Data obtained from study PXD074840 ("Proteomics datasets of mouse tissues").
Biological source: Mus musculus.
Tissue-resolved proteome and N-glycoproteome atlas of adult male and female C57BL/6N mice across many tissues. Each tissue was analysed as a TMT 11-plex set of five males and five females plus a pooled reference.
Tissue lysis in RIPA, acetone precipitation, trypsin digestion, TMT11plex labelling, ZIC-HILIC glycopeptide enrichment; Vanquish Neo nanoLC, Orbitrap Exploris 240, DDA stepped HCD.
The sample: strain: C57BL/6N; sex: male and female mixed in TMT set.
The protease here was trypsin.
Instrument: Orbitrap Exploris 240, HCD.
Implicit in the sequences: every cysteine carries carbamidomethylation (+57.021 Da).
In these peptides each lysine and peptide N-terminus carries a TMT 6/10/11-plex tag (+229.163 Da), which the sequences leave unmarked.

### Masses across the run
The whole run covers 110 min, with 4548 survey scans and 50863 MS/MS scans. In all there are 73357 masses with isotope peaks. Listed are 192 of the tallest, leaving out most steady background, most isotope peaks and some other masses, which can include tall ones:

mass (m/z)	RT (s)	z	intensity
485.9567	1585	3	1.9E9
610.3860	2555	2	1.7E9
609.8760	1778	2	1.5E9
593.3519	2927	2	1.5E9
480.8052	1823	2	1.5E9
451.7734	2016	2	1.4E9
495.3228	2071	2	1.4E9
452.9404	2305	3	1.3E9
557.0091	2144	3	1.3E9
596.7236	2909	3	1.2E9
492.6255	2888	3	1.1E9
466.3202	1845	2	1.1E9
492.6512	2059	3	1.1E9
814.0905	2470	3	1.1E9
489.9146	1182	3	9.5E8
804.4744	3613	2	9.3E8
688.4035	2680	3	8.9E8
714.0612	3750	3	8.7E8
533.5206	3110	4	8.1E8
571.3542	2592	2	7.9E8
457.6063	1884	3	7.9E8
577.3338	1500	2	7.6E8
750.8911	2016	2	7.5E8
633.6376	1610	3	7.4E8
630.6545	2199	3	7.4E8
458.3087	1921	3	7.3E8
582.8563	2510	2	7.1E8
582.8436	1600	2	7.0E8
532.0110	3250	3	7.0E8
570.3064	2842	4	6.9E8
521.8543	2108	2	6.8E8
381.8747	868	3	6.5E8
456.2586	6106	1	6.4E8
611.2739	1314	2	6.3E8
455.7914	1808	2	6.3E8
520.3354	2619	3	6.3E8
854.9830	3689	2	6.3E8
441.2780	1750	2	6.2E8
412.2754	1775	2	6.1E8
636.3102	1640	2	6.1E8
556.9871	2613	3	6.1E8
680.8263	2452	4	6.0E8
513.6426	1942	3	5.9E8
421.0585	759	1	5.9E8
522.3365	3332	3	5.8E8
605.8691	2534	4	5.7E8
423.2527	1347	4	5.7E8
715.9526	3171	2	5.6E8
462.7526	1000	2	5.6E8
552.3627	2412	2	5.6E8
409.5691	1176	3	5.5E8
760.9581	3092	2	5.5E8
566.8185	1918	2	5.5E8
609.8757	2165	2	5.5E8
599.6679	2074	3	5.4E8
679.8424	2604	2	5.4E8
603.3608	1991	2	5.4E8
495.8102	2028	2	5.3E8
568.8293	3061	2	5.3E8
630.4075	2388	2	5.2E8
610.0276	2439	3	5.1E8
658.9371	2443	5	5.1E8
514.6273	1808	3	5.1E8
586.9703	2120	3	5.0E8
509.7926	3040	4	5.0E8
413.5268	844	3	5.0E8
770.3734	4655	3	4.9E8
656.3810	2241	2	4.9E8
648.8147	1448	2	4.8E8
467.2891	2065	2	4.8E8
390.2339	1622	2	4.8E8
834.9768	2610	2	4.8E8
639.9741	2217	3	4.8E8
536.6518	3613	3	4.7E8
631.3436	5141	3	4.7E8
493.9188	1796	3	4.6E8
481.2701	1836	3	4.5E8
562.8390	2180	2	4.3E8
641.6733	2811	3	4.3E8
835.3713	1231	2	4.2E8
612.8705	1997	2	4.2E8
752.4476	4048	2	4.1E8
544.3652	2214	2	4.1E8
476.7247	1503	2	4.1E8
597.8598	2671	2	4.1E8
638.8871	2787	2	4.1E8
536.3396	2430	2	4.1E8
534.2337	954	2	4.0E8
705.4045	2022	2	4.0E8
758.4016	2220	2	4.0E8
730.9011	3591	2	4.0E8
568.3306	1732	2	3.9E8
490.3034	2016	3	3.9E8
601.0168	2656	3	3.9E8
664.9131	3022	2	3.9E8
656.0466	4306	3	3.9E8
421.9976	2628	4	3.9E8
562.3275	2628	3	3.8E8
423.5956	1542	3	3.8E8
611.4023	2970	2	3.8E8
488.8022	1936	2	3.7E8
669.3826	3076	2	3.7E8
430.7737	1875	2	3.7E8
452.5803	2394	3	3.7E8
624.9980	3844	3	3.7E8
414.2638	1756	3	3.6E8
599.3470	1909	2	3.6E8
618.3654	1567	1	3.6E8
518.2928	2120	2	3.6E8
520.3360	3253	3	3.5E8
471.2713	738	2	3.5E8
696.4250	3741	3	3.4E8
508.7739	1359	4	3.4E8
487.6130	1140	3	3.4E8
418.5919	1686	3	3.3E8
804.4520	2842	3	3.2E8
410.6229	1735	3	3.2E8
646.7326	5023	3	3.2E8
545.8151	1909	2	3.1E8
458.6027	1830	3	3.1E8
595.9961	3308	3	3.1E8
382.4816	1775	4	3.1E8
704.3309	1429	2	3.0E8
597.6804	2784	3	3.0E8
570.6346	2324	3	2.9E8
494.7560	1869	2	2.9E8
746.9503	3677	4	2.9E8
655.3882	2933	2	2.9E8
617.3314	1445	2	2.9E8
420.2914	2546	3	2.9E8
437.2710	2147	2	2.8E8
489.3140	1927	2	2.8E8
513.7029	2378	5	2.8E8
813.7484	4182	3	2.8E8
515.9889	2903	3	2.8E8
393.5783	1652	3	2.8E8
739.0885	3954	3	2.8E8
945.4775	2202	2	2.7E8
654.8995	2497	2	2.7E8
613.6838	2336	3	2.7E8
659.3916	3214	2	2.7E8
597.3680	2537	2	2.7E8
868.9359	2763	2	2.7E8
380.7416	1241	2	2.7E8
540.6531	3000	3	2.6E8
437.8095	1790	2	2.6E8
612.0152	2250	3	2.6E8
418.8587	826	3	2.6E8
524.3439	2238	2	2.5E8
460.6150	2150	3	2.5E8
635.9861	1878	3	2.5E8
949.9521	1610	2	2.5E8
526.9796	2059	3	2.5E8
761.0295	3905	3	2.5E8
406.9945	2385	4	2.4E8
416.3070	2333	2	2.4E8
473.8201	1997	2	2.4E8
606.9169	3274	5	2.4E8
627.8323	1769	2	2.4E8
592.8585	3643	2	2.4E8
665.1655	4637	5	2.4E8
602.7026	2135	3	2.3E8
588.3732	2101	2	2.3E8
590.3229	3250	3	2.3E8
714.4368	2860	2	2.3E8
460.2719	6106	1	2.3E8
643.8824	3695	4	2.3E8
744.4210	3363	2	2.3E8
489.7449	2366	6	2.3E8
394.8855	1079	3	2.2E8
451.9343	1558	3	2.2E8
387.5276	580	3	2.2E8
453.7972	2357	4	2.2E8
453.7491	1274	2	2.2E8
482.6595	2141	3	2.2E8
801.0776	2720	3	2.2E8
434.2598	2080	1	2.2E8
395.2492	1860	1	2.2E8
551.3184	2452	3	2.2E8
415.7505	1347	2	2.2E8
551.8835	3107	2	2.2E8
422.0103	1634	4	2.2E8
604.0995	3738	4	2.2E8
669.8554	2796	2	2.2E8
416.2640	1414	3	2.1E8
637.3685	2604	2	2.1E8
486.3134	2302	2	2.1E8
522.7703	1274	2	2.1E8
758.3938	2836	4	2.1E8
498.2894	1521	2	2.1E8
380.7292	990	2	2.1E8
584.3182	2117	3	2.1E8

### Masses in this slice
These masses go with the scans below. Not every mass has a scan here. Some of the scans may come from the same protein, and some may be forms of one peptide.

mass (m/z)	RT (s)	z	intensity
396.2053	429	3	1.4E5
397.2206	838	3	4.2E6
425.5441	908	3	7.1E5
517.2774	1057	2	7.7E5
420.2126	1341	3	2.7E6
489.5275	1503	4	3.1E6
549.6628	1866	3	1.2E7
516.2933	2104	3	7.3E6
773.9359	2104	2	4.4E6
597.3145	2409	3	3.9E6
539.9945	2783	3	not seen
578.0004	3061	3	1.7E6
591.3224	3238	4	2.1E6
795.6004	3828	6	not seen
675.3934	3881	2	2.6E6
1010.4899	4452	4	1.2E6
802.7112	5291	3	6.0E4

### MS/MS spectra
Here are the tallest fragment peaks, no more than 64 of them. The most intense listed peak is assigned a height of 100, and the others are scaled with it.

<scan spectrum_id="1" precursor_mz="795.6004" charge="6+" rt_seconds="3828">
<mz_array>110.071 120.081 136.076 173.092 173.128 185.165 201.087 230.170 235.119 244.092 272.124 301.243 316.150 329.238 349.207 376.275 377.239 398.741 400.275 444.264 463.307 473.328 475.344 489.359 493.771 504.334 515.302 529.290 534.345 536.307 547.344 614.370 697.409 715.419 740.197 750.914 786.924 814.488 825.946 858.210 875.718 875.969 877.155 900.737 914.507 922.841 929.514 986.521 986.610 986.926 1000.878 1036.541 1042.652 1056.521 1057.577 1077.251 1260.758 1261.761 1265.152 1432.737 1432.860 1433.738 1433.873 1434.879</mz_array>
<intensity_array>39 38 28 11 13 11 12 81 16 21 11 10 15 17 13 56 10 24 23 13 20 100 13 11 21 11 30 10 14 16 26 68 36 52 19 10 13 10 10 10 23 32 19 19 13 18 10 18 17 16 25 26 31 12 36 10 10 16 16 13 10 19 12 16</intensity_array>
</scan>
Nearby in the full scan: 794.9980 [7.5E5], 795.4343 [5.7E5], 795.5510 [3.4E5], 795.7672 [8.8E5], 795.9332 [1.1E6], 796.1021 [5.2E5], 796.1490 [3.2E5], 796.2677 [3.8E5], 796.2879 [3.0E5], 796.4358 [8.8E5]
Assignment: VDAVTVDGALVAEADLPHHSLKPIMAEYYGSKDDPK
Probability: 90%
Fragment ions:
110.071  imm. H
136.076  imm. Y
173.092  internal-AE-CO
201.087  internal-AE
230.170  intact tag
235.119  internal-PH
244.092  internal-DGA
272.124  internal-VDG
301.243  a1+
316.150  internal-TVD
329.238  b1+
376.275  y1+
444.264  b2+
473.328  y2+
515.302  b3+
614.370  b4+
697.409  b5-H2O+
715.419  b5+
814.488  b6+
877.155  y17+++
922.841  y18+++
929.514  b7+
1000.878  y20+++
1036.541  y14++
1057.577  b9+

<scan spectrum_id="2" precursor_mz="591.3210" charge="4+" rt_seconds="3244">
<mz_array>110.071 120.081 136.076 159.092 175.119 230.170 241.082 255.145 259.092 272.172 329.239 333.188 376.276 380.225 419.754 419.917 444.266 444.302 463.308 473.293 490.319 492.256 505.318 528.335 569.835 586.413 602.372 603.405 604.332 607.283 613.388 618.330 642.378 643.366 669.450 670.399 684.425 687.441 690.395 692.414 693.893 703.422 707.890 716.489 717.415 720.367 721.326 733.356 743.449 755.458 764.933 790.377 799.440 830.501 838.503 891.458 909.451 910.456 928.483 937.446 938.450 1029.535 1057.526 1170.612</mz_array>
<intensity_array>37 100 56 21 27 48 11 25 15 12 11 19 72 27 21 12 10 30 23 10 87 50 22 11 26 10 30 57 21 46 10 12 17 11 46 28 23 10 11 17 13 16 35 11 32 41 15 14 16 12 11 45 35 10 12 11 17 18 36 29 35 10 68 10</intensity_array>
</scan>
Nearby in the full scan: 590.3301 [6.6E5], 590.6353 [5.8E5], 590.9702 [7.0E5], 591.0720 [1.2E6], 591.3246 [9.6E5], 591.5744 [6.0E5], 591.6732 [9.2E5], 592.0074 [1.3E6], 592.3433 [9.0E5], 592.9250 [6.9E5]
Assignment: GLKHEDFELLCLDGTR via the M+1 peak
Probability: 50%
Fragment ions:
110.071  imm. H
120.081  imm. F
175.119  y1+
230.170  intact tag
333.188  y3+
380.225  b6+++
569.835  b6++
643.366  b7++
707.890  b8++
721.326  y6+
1029.535  y15-NH3++

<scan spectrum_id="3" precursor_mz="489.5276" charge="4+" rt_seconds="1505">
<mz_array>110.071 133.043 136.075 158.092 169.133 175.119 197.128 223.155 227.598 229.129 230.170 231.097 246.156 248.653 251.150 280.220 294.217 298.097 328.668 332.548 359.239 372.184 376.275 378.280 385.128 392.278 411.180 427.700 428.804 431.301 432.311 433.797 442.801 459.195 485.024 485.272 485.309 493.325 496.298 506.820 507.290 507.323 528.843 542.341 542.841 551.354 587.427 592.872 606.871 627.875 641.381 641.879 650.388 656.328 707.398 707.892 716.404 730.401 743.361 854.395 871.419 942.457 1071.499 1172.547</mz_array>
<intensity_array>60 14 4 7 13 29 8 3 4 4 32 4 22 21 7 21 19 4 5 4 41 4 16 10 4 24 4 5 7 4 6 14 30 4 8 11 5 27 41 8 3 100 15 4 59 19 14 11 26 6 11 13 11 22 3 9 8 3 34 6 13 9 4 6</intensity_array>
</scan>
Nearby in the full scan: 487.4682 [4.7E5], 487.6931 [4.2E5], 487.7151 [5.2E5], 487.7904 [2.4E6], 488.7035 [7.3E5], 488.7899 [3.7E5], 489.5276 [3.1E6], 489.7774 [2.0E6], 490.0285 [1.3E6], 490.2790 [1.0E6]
Assignment: KPVTEAQSCHLAR
Probability: 99%
Fragment ions:
110.071  imm. H
133.043  imm. C(cam)
158.092  y1-NH3+
169.133  internal-PV-CO
175.119  y1+
197.128  internal-PV
223.155  internal-HL-CO
229.129  y2-NH3+
230.170  intact tag
231.097  internal-TE
246.156  y2+
248.653  y4++
251.150  internal-HL
294.217  b1++
298.097  internal-CH
328.668  y5++
359.239  y3+
372.184  y6++
385.128  internal-SCH
392.278  b3++
411.180  internal-CHL
427.700  y7-NH3++
433.797  b4-H2O++
442.801  b4++
485.024  precursor-H2O++++
485.272  precursor-NH3++++
496.298  y4+
507.323  b5++
542.841  b6++
587.427  b1+
606.871  b7++
641.381  b8-H2O++
641.879  b8-NH3++
650.388  b8++
656.328  y5+
730.401  b9++
743.361  y6+
854.395  y7-NH3+
871.419  y7+
942.457  y8+
1071.499  y9+
1172.547  y10+

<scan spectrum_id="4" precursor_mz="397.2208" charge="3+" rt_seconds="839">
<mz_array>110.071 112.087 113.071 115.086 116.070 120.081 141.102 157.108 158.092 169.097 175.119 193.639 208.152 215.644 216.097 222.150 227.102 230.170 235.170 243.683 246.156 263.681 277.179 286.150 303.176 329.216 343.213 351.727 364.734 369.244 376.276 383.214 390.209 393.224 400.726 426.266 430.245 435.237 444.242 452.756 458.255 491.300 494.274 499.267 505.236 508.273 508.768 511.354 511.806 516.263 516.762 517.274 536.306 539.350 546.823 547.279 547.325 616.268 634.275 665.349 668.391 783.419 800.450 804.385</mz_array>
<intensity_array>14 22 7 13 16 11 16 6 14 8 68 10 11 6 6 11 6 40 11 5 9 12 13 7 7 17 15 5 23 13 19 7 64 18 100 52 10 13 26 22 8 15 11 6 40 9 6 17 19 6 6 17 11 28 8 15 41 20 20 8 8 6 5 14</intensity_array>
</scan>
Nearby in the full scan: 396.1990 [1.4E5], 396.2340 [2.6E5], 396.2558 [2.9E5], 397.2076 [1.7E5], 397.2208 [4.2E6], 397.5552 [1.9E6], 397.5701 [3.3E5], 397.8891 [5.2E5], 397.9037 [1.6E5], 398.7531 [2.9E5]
Assignment: RGLEDSQR
Probability: 99%
Fragment ions:
112.087  imm. R-NH3
157.108  y1-H2O+
158.092  y1-NH3+
175.119  y1+
193.639  b1++
216.097  internal-SQ
222.150  b2++
230.170  intact tag
286.150  y2-NH3+
303.176  y2+
343.213  b4++
390.209  y3+
400.726  b5++
426.266  b2-NH3+
435.237  b6-H2O++
444.242  b6++
499.267  b7-H2O++
505.236  y4+
508.273  b7++
539.350  b3-NH3+
616.268  y5-H2O+
634.275  y5+
668.391  b4-NH3+
783.419  b5-NH3+
800.450  b5+
804.385  y7+

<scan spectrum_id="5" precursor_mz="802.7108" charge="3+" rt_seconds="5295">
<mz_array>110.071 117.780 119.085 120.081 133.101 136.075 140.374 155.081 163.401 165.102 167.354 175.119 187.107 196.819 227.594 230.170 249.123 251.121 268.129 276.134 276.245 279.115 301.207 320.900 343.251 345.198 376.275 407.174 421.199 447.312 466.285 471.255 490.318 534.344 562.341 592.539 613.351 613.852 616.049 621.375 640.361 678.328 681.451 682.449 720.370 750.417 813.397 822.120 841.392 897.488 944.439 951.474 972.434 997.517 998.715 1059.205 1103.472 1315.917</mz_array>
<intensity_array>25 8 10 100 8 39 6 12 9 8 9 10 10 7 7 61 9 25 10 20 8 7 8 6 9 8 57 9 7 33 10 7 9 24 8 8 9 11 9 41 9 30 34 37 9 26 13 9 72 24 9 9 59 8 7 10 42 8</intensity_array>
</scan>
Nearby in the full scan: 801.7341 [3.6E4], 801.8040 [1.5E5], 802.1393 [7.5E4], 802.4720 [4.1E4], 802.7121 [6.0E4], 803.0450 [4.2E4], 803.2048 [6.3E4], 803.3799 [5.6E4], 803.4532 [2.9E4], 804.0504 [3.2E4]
Assignment: N[Deamidated]GFEYMMFQMFESSAK
Probability: 98%
Fragment ions:
120.081  imm. F
136.075  imm. Y
230.170  intact tag
251.121  internal-MF-CO
276.134  internal-FQ
279.115  internal-MF
345.198  b1+
376.275  y1+
407.174  internal-MFQ
447.312  y2+
534.344  y3+
621.375  y4+
678.328  b4+
750.417  y5+
813.397  a5+
841.392  b5+
897.488  y6+
944.439  a6+
972.434  b6+
1103.472  b7+

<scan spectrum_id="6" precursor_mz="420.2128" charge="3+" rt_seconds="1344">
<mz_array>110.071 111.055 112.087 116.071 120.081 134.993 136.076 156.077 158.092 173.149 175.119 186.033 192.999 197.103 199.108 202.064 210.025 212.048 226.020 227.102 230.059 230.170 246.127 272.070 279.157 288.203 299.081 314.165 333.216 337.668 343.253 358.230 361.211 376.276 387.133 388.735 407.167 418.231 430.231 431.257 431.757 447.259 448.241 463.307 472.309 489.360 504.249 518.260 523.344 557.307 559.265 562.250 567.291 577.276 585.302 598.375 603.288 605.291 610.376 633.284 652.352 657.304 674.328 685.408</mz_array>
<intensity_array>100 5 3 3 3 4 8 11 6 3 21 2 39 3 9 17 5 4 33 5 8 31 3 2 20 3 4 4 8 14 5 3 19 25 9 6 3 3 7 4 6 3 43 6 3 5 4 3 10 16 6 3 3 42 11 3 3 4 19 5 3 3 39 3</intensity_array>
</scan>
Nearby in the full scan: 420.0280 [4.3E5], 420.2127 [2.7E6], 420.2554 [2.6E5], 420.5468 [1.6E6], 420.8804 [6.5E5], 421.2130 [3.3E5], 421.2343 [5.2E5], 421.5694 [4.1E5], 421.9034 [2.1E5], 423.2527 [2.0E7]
Assignment: MSHPECIR
Probability: 95%
Fragment ions:
110.071  imm. H
112.087  imm. R-NH3
158.092  y1-NH3+
175.119  y1+
199.108  internal-PE-CO
227.102  internal-PE
230.170  intact tag
288.203  y2+
333.216  a1+
337.668  y5++
361.211  b1+
387.133  internal-PEC
430.231  b2-H2O+
448.241  b2+
557.307  a3+
559.265  y4-H2O+
567.291  b3-H2O+
577.276  y4+
585.302  b3+
657.304  y5-NH3+
674.328  y5+

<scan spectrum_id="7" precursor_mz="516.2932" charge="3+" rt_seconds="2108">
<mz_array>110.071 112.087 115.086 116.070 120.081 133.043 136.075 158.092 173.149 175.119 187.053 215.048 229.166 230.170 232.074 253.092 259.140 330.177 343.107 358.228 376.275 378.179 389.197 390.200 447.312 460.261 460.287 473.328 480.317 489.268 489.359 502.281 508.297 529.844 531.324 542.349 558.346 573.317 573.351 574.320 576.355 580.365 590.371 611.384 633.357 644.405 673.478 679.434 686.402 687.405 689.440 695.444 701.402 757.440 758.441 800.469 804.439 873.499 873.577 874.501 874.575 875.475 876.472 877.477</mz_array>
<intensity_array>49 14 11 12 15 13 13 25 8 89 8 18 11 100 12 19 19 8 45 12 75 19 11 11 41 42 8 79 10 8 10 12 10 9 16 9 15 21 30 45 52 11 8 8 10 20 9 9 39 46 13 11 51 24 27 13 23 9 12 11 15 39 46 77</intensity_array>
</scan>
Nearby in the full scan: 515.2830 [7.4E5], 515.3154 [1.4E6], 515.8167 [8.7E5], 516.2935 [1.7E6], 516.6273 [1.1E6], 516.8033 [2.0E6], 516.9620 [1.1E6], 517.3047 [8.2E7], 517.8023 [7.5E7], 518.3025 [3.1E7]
Assignment: TEIQVNCPK
Probability: 99%
Fragment ions:
133.043  imm. C(cam)
230.170  intact tag
376.275  y1+
460.261  b2+
473.328  y2+
633.357  y3+
701.402  b4+
800.469  b5+

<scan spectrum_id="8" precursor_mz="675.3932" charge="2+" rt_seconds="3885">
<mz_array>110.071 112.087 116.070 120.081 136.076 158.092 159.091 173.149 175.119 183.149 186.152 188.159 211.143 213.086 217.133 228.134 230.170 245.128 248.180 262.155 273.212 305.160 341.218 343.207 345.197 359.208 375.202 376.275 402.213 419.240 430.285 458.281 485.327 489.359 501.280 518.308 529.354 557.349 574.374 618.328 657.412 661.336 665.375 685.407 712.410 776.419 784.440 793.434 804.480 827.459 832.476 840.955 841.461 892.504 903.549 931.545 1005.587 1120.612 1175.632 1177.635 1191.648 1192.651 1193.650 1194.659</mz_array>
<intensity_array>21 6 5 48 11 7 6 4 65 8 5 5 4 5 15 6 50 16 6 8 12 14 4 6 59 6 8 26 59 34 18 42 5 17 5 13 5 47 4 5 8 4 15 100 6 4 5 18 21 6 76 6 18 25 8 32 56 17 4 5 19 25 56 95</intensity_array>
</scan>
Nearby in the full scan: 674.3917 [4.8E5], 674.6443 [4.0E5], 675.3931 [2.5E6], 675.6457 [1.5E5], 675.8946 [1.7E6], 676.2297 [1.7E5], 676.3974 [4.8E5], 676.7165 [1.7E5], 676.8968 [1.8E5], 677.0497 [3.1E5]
Assignment: DIVQFVPFR
Probability: 99%
Fragment ions:
112.087  imm. R-NH3
120.081  imm. F
158.092  y1-NH3+
175.119  y1+
217.133  internal-PF-CO
228.134  internal-VQ
230.170  intact tag
245.128  internal-PF
305.160  y2-NH3+
341.218  internal-IVQ
345.197  b1+
375.202  internal-VQF
402.213  y3-NH3+
419.240  y3+
430.285  a2+
458.281  b2+
501.280  y4-NH3+
518.308  y4+
529.354  a3+
557.349  b3+
657.412  a4+
665.375  y5+
685.407  b4+
793.434  y6+
804.480  a5+
832.476  b5+
892.504  y7+
903.549  a6+
931.545  b6+
1005.587  y8+

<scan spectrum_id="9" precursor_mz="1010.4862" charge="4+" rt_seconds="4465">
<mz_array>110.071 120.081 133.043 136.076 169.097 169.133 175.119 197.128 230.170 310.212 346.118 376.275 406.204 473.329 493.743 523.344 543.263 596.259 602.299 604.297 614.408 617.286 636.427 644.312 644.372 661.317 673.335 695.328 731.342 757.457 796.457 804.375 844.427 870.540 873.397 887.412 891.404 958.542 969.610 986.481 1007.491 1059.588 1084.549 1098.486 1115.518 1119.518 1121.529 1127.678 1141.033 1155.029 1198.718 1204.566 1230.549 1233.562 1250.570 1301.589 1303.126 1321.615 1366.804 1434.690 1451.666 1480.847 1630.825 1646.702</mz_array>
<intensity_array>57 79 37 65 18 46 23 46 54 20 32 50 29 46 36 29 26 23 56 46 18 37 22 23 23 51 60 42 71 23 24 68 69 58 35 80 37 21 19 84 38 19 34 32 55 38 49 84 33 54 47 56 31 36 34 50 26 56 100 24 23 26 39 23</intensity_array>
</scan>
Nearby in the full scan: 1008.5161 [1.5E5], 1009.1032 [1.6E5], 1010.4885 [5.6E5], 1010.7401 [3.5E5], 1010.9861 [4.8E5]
Assignment: GEADAMSLDGGFAYVAGHCGLVPVLAENYLSTHSSGR via the M+1 peak
Probability: 99%
Fragment ions:
110.071  imm. H
120.081  imm. F
133.043  imm. C(cam)
136.076  imm. Y
169.133  internal-VP-CO
175.119  y1+
197.128  internal-VP
230.170  intact tag
310.212  internal-LVP
406.204  y4+
543.263  y5+
602.299  b4+
644.312  y6+
673.335  b5+
731.342  y7+
804.375  b6+
844.427  y8+
873.397  b7-H2O+
891.404  b7+
986.481  b8-H2O+
1007.491  y9+
1098.486  b20++
1119.518  b9+
1121.529  y10+
1155.029  b21++
1204.566  b22++
1233.562  b11+
1250.570  y11+
1321.615  y12+
1434.690  y13+
1451.666  b13+
1630.825  y15+

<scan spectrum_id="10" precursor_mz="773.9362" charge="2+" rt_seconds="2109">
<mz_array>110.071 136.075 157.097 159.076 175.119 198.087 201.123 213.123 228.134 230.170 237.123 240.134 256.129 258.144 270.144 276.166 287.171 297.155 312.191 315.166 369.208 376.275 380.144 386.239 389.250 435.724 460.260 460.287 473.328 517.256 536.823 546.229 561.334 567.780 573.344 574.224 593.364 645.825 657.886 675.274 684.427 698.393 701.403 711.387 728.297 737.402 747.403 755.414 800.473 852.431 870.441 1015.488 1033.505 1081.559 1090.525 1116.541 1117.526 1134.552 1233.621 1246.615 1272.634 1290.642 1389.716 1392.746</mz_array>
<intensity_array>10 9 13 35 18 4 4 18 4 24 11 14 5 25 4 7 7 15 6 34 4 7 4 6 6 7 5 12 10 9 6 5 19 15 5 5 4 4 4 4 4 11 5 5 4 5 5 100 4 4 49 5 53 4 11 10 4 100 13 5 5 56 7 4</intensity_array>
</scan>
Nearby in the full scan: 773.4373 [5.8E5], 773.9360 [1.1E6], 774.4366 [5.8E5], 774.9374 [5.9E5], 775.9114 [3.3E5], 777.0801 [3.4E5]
Same neutral mass as scan 7, at another charge and at about the same time. The peaks in common include scan 7's b2+, b4+, b5+, y1+ and y2+.
Assignment: TEIQVNCPK
Probability: 90%
Fragment ions:
230.170  intact tag
376.275  y1+
460.260  b2+
473.328  y2+
573.344  b3+
701.403  b4+
747.403  y4+
800.473  b5+

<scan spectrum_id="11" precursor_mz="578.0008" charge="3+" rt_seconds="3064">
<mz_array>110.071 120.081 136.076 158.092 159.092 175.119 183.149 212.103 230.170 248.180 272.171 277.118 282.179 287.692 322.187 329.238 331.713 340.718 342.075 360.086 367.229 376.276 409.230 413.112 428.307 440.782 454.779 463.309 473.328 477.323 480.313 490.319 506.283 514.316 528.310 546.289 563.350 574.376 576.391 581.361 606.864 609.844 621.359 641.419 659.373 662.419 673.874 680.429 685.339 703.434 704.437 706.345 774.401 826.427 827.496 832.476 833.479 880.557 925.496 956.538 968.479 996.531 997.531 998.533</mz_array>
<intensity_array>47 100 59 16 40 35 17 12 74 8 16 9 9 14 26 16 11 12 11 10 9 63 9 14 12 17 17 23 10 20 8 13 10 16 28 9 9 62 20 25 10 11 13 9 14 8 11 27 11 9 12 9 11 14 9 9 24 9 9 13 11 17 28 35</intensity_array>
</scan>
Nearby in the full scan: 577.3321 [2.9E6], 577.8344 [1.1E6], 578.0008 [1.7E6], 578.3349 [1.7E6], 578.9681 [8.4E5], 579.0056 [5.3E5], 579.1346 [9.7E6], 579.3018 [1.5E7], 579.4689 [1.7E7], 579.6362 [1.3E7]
Assignment: HLTVFEAMPTK
Probability: 99%
Fragment ions:
110.071  imm. H
120.081  imm. F
230.170  intact tag
282.179  b3-H2O++
287.692  y3++
331.713  b4-H2O++
340.718  b4++
367.229  b1+
376.276  y1+
477.323  y2+
480.313  b2+
563.350  b3-H2O+
574.376  y3+
581.361  b3+
662.419  b4-H2O+
680.429  b4+
827.496  b5+
956.538  b6+

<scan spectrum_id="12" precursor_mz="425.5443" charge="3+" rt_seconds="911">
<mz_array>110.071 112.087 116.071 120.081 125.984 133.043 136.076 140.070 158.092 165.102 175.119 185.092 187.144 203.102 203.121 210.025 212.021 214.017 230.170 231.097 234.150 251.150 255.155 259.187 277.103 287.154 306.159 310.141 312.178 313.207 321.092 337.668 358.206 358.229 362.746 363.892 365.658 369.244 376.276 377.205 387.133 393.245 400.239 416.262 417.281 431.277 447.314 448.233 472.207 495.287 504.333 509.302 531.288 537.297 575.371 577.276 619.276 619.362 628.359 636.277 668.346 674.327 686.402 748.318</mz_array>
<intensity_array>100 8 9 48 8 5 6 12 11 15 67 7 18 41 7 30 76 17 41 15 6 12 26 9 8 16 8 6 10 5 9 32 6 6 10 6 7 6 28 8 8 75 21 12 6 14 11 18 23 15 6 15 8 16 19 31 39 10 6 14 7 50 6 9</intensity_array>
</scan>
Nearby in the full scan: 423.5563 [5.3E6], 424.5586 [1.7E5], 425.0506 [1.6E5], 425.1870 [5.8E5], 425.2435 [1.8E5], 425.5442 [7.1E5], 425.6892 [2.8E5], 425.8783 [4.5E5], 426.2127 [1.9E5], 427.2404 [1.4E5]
Relative to scan 6, the neutral mass is about 15.99 Da heavier. Shared peaks include scan 6's y1+, y4+, y5+ and y5++. Moved by the same mass: scan 6's b1+ to 377.205.
Assignment: M[Oxidation]SHPECIR
Probability: 99%
Fragment ions:
110.071  imm. H
112.087  imm. R-NH3
133.043  imm. C(cam)
158.092  y1-NH3+
175.119  y1+
230.170  intact tag
337.668  y5++
377.205  b1+
387.133  internal-PEC
400.239  b2-CH4SO+
448.233  y3+
537.297  b3-CH4SO+
577.276  y4+
674.327  y5+

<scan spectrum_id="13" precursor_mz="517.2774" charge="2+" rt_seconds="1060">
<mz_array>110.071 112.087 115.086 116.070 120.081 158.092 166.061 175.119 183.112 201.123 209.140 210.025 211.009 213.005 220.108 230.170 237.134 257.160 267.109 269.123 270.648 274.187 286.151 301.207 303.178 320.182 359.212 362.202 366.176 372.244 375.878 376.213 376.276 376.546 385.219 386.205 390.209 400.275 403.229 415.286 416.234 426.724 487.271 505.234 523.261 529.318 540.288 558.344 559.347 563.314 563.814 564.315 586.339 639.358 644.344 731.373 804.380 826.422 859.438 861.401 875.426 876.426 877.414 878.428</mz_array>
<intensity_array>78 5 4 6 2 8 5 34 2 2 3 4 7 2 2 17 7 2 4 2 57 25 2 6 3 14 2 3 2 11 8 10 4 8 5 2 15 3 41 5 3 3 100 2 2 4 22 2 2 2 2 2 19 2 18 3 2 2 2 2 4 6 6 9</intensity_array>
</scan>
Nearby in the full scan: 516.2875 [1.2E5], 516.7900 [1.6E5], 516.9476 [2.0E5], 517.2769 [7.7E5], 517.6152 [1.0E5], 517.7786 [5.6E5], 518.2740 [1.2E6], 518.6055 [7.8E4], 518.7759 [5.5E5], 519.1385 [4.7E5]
Compared with scan 4, this peptide measures about 156.10 Da lighter. Recurring here: scan 4's y1+, y2+, y3+ and y4+. Moved by the same mass: that scan's b5+ to 644.344 (b4+ here).
Assignment: GLEDSQR
Probability: 90%
Fragment ions:
112.087  imm. R-NH3
158.092  y1-NH3+
175.119  y1+
230.170  intact tag
286.151  y2-NH3+
303.178  y2+
390.209  y3+
400.275  b2+
505.234  y4+
529.318  b3+
644.344  b4+
731.373  b5+
859.438  b6+

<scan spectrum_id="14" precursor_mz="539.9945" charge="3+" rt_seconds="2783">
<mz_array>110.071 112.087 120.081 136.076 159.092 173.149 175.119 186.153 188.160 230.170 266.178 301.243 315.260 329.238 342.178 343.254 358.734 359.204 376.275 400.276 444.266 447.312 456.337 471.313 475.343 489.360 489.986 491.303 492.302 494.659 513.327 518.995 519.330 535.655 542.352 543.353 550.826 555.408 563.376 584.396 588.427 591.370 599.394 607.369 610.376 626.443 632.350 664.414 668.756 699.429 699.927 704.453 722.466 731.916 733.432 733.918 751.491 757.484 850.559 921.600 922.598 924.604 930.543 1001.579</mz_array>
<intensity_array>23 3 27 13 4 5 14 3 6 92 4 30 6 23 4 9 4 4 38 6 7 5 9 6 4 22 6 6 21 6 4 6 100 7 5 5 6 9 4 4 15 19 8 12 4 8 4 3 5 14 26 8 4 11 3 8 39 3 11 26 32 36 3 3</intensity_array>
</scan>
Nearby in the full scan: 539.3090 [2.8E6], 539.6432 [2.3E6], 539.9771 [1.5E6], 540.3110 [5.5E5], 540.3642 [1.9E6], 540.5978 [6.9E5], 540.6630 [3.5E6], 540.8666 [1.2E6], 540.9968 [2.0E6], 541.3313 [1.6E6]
Assignment: unassigned

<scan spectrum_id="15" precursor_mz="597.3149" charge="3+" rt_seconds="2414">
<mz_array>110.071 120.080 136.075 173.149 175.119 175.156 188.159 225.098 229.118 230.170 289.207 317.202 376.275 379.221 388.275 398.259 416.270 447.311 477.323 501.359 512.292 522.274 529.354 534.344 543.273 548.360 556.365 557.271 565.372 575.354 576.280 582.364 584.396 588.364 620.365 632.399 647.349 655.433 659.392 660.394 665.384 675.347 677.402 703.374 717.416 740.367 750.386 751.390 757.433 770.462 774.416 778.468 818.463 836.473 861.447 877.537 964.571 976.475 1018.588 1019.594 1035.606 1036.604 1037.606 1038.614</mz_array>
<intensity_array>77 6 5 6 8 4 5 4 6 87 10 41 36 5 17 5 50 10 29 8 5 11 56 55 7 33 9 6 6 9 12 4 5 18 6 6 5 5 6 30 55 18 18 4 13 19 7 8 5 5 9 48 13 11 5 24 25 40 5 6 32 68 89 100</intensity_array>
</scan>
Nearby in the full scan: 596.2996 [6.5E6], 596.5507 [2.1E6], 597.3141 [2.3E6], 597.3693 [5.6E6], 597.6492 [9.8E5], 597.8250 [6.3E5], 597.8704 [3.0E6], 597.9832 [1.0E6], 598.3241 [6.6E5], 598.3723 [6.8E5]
Assignment: WCVVSDHEATK
Probability: 99%
Fragment ions:
110.071  imm. H
230.170  intact tag
376.275  y1+
477.323  y2+
548.360  y3+
557.271  b7++
576.280  b2+
647.349  a3+
659.392  y4-H2O+
675.347  b3+
677.402  y4+
774.416  b4+
861.447  b5+
976.475  b6+
Probable second peptide in the scan: SVLMGTK, charge 2, m/z 597.37; its peaks: b2+ 416.270, b3+ 529.354, y3+ 534.344, b4+ 660.394, y4+ 665.384, b5+ 717.416, y5+ 778.468, b6+ 818.463, y6+ 877.537

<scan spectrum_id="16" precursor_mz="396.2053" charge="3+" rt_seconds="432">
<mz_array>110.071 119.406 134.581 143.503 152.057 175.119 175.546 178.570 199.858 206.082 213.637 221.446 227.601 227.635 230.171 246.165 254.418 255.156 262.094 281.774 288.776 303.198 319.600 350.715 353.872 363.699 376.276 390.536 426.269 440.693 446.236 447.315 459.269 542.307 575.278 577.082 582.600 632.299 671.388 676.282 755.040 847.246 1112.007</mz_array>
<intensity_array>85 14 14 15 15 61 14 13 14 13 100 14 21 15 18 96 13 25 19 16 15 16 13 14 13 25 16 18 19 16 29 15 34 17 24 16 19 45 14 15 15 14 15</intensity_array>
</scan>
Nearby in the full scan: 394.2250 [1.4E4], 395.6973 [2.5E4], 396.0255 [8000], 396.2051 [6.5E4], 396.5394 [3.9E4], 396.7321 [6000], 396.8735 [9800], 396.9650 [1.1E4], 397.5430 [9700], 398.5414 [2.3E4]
Assignment: SHTGEEAAR
Probability: 75%
Fragment ions:
110.071  imm. H
175.119  y1+
227.635  b2++
230.171  intact tag
426.269  a2+
446.236  y4+
575.278  y5+
632.299  y6+

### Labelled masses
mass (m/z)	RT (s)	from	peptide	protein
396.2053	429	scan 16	SHTGEEAAR (uncertain)	Cpne2, if the peptide is right
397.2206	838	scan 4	RGLEDSQR	Inhca
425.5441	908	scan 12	M[Oxidation]SHPECIR	Inhca
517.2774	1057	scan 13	GLEDSQR	Inhca
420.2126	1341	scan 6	MSHPECIR	Inhca
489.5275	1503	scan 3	KPVTEAQSCHLAR	Inhca
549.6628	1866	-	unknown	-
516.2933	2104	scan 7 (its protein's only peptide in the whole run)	TEIQVNCPK	Sypl1 (rests on one peptide)
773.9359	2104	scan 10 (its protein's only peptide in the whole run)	TEIQVNCPK	Sypl1 (rests on one peptide)
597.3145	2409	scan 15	WCVVSDHEATK	Inhca
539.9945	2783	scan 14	unknown	-
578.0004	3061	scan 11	HLTVFEAMPTK	Inhca
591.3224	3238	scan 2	GLKHEDFELLCLDGTR via the M+1 peak (uncertain)	Inhca, if the peptide is right
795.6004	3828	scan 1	VDAVTVDGALVAEADLPHHSLKPIMAEYYGSKDDPK	Inhca
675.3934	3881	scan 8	DIVQFVPFR	Cpne2 (or a close relative)
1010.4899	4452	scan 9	GEADAMSLDGGFAYVAGHCGLVPVLAENYLSTHSSGR via the M+1 peak	Inhca
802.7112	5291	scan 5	N[Deamidated]GFEYMMFQMFESSAK	Inhca

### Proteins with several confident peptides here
- Scans 1, 3, 4, 5, 6, 9, 11, 12, 13 and 15: 9 peptides of Inhibitor of carbonic anhydrase (Inhca, Q9DBD0). These scans cover residues 27-37, 62-69, 76-111, 226-236, 347-354, 397-433, 591-603 and 633-648 of its 700 residues. Scan 2 may belong here too.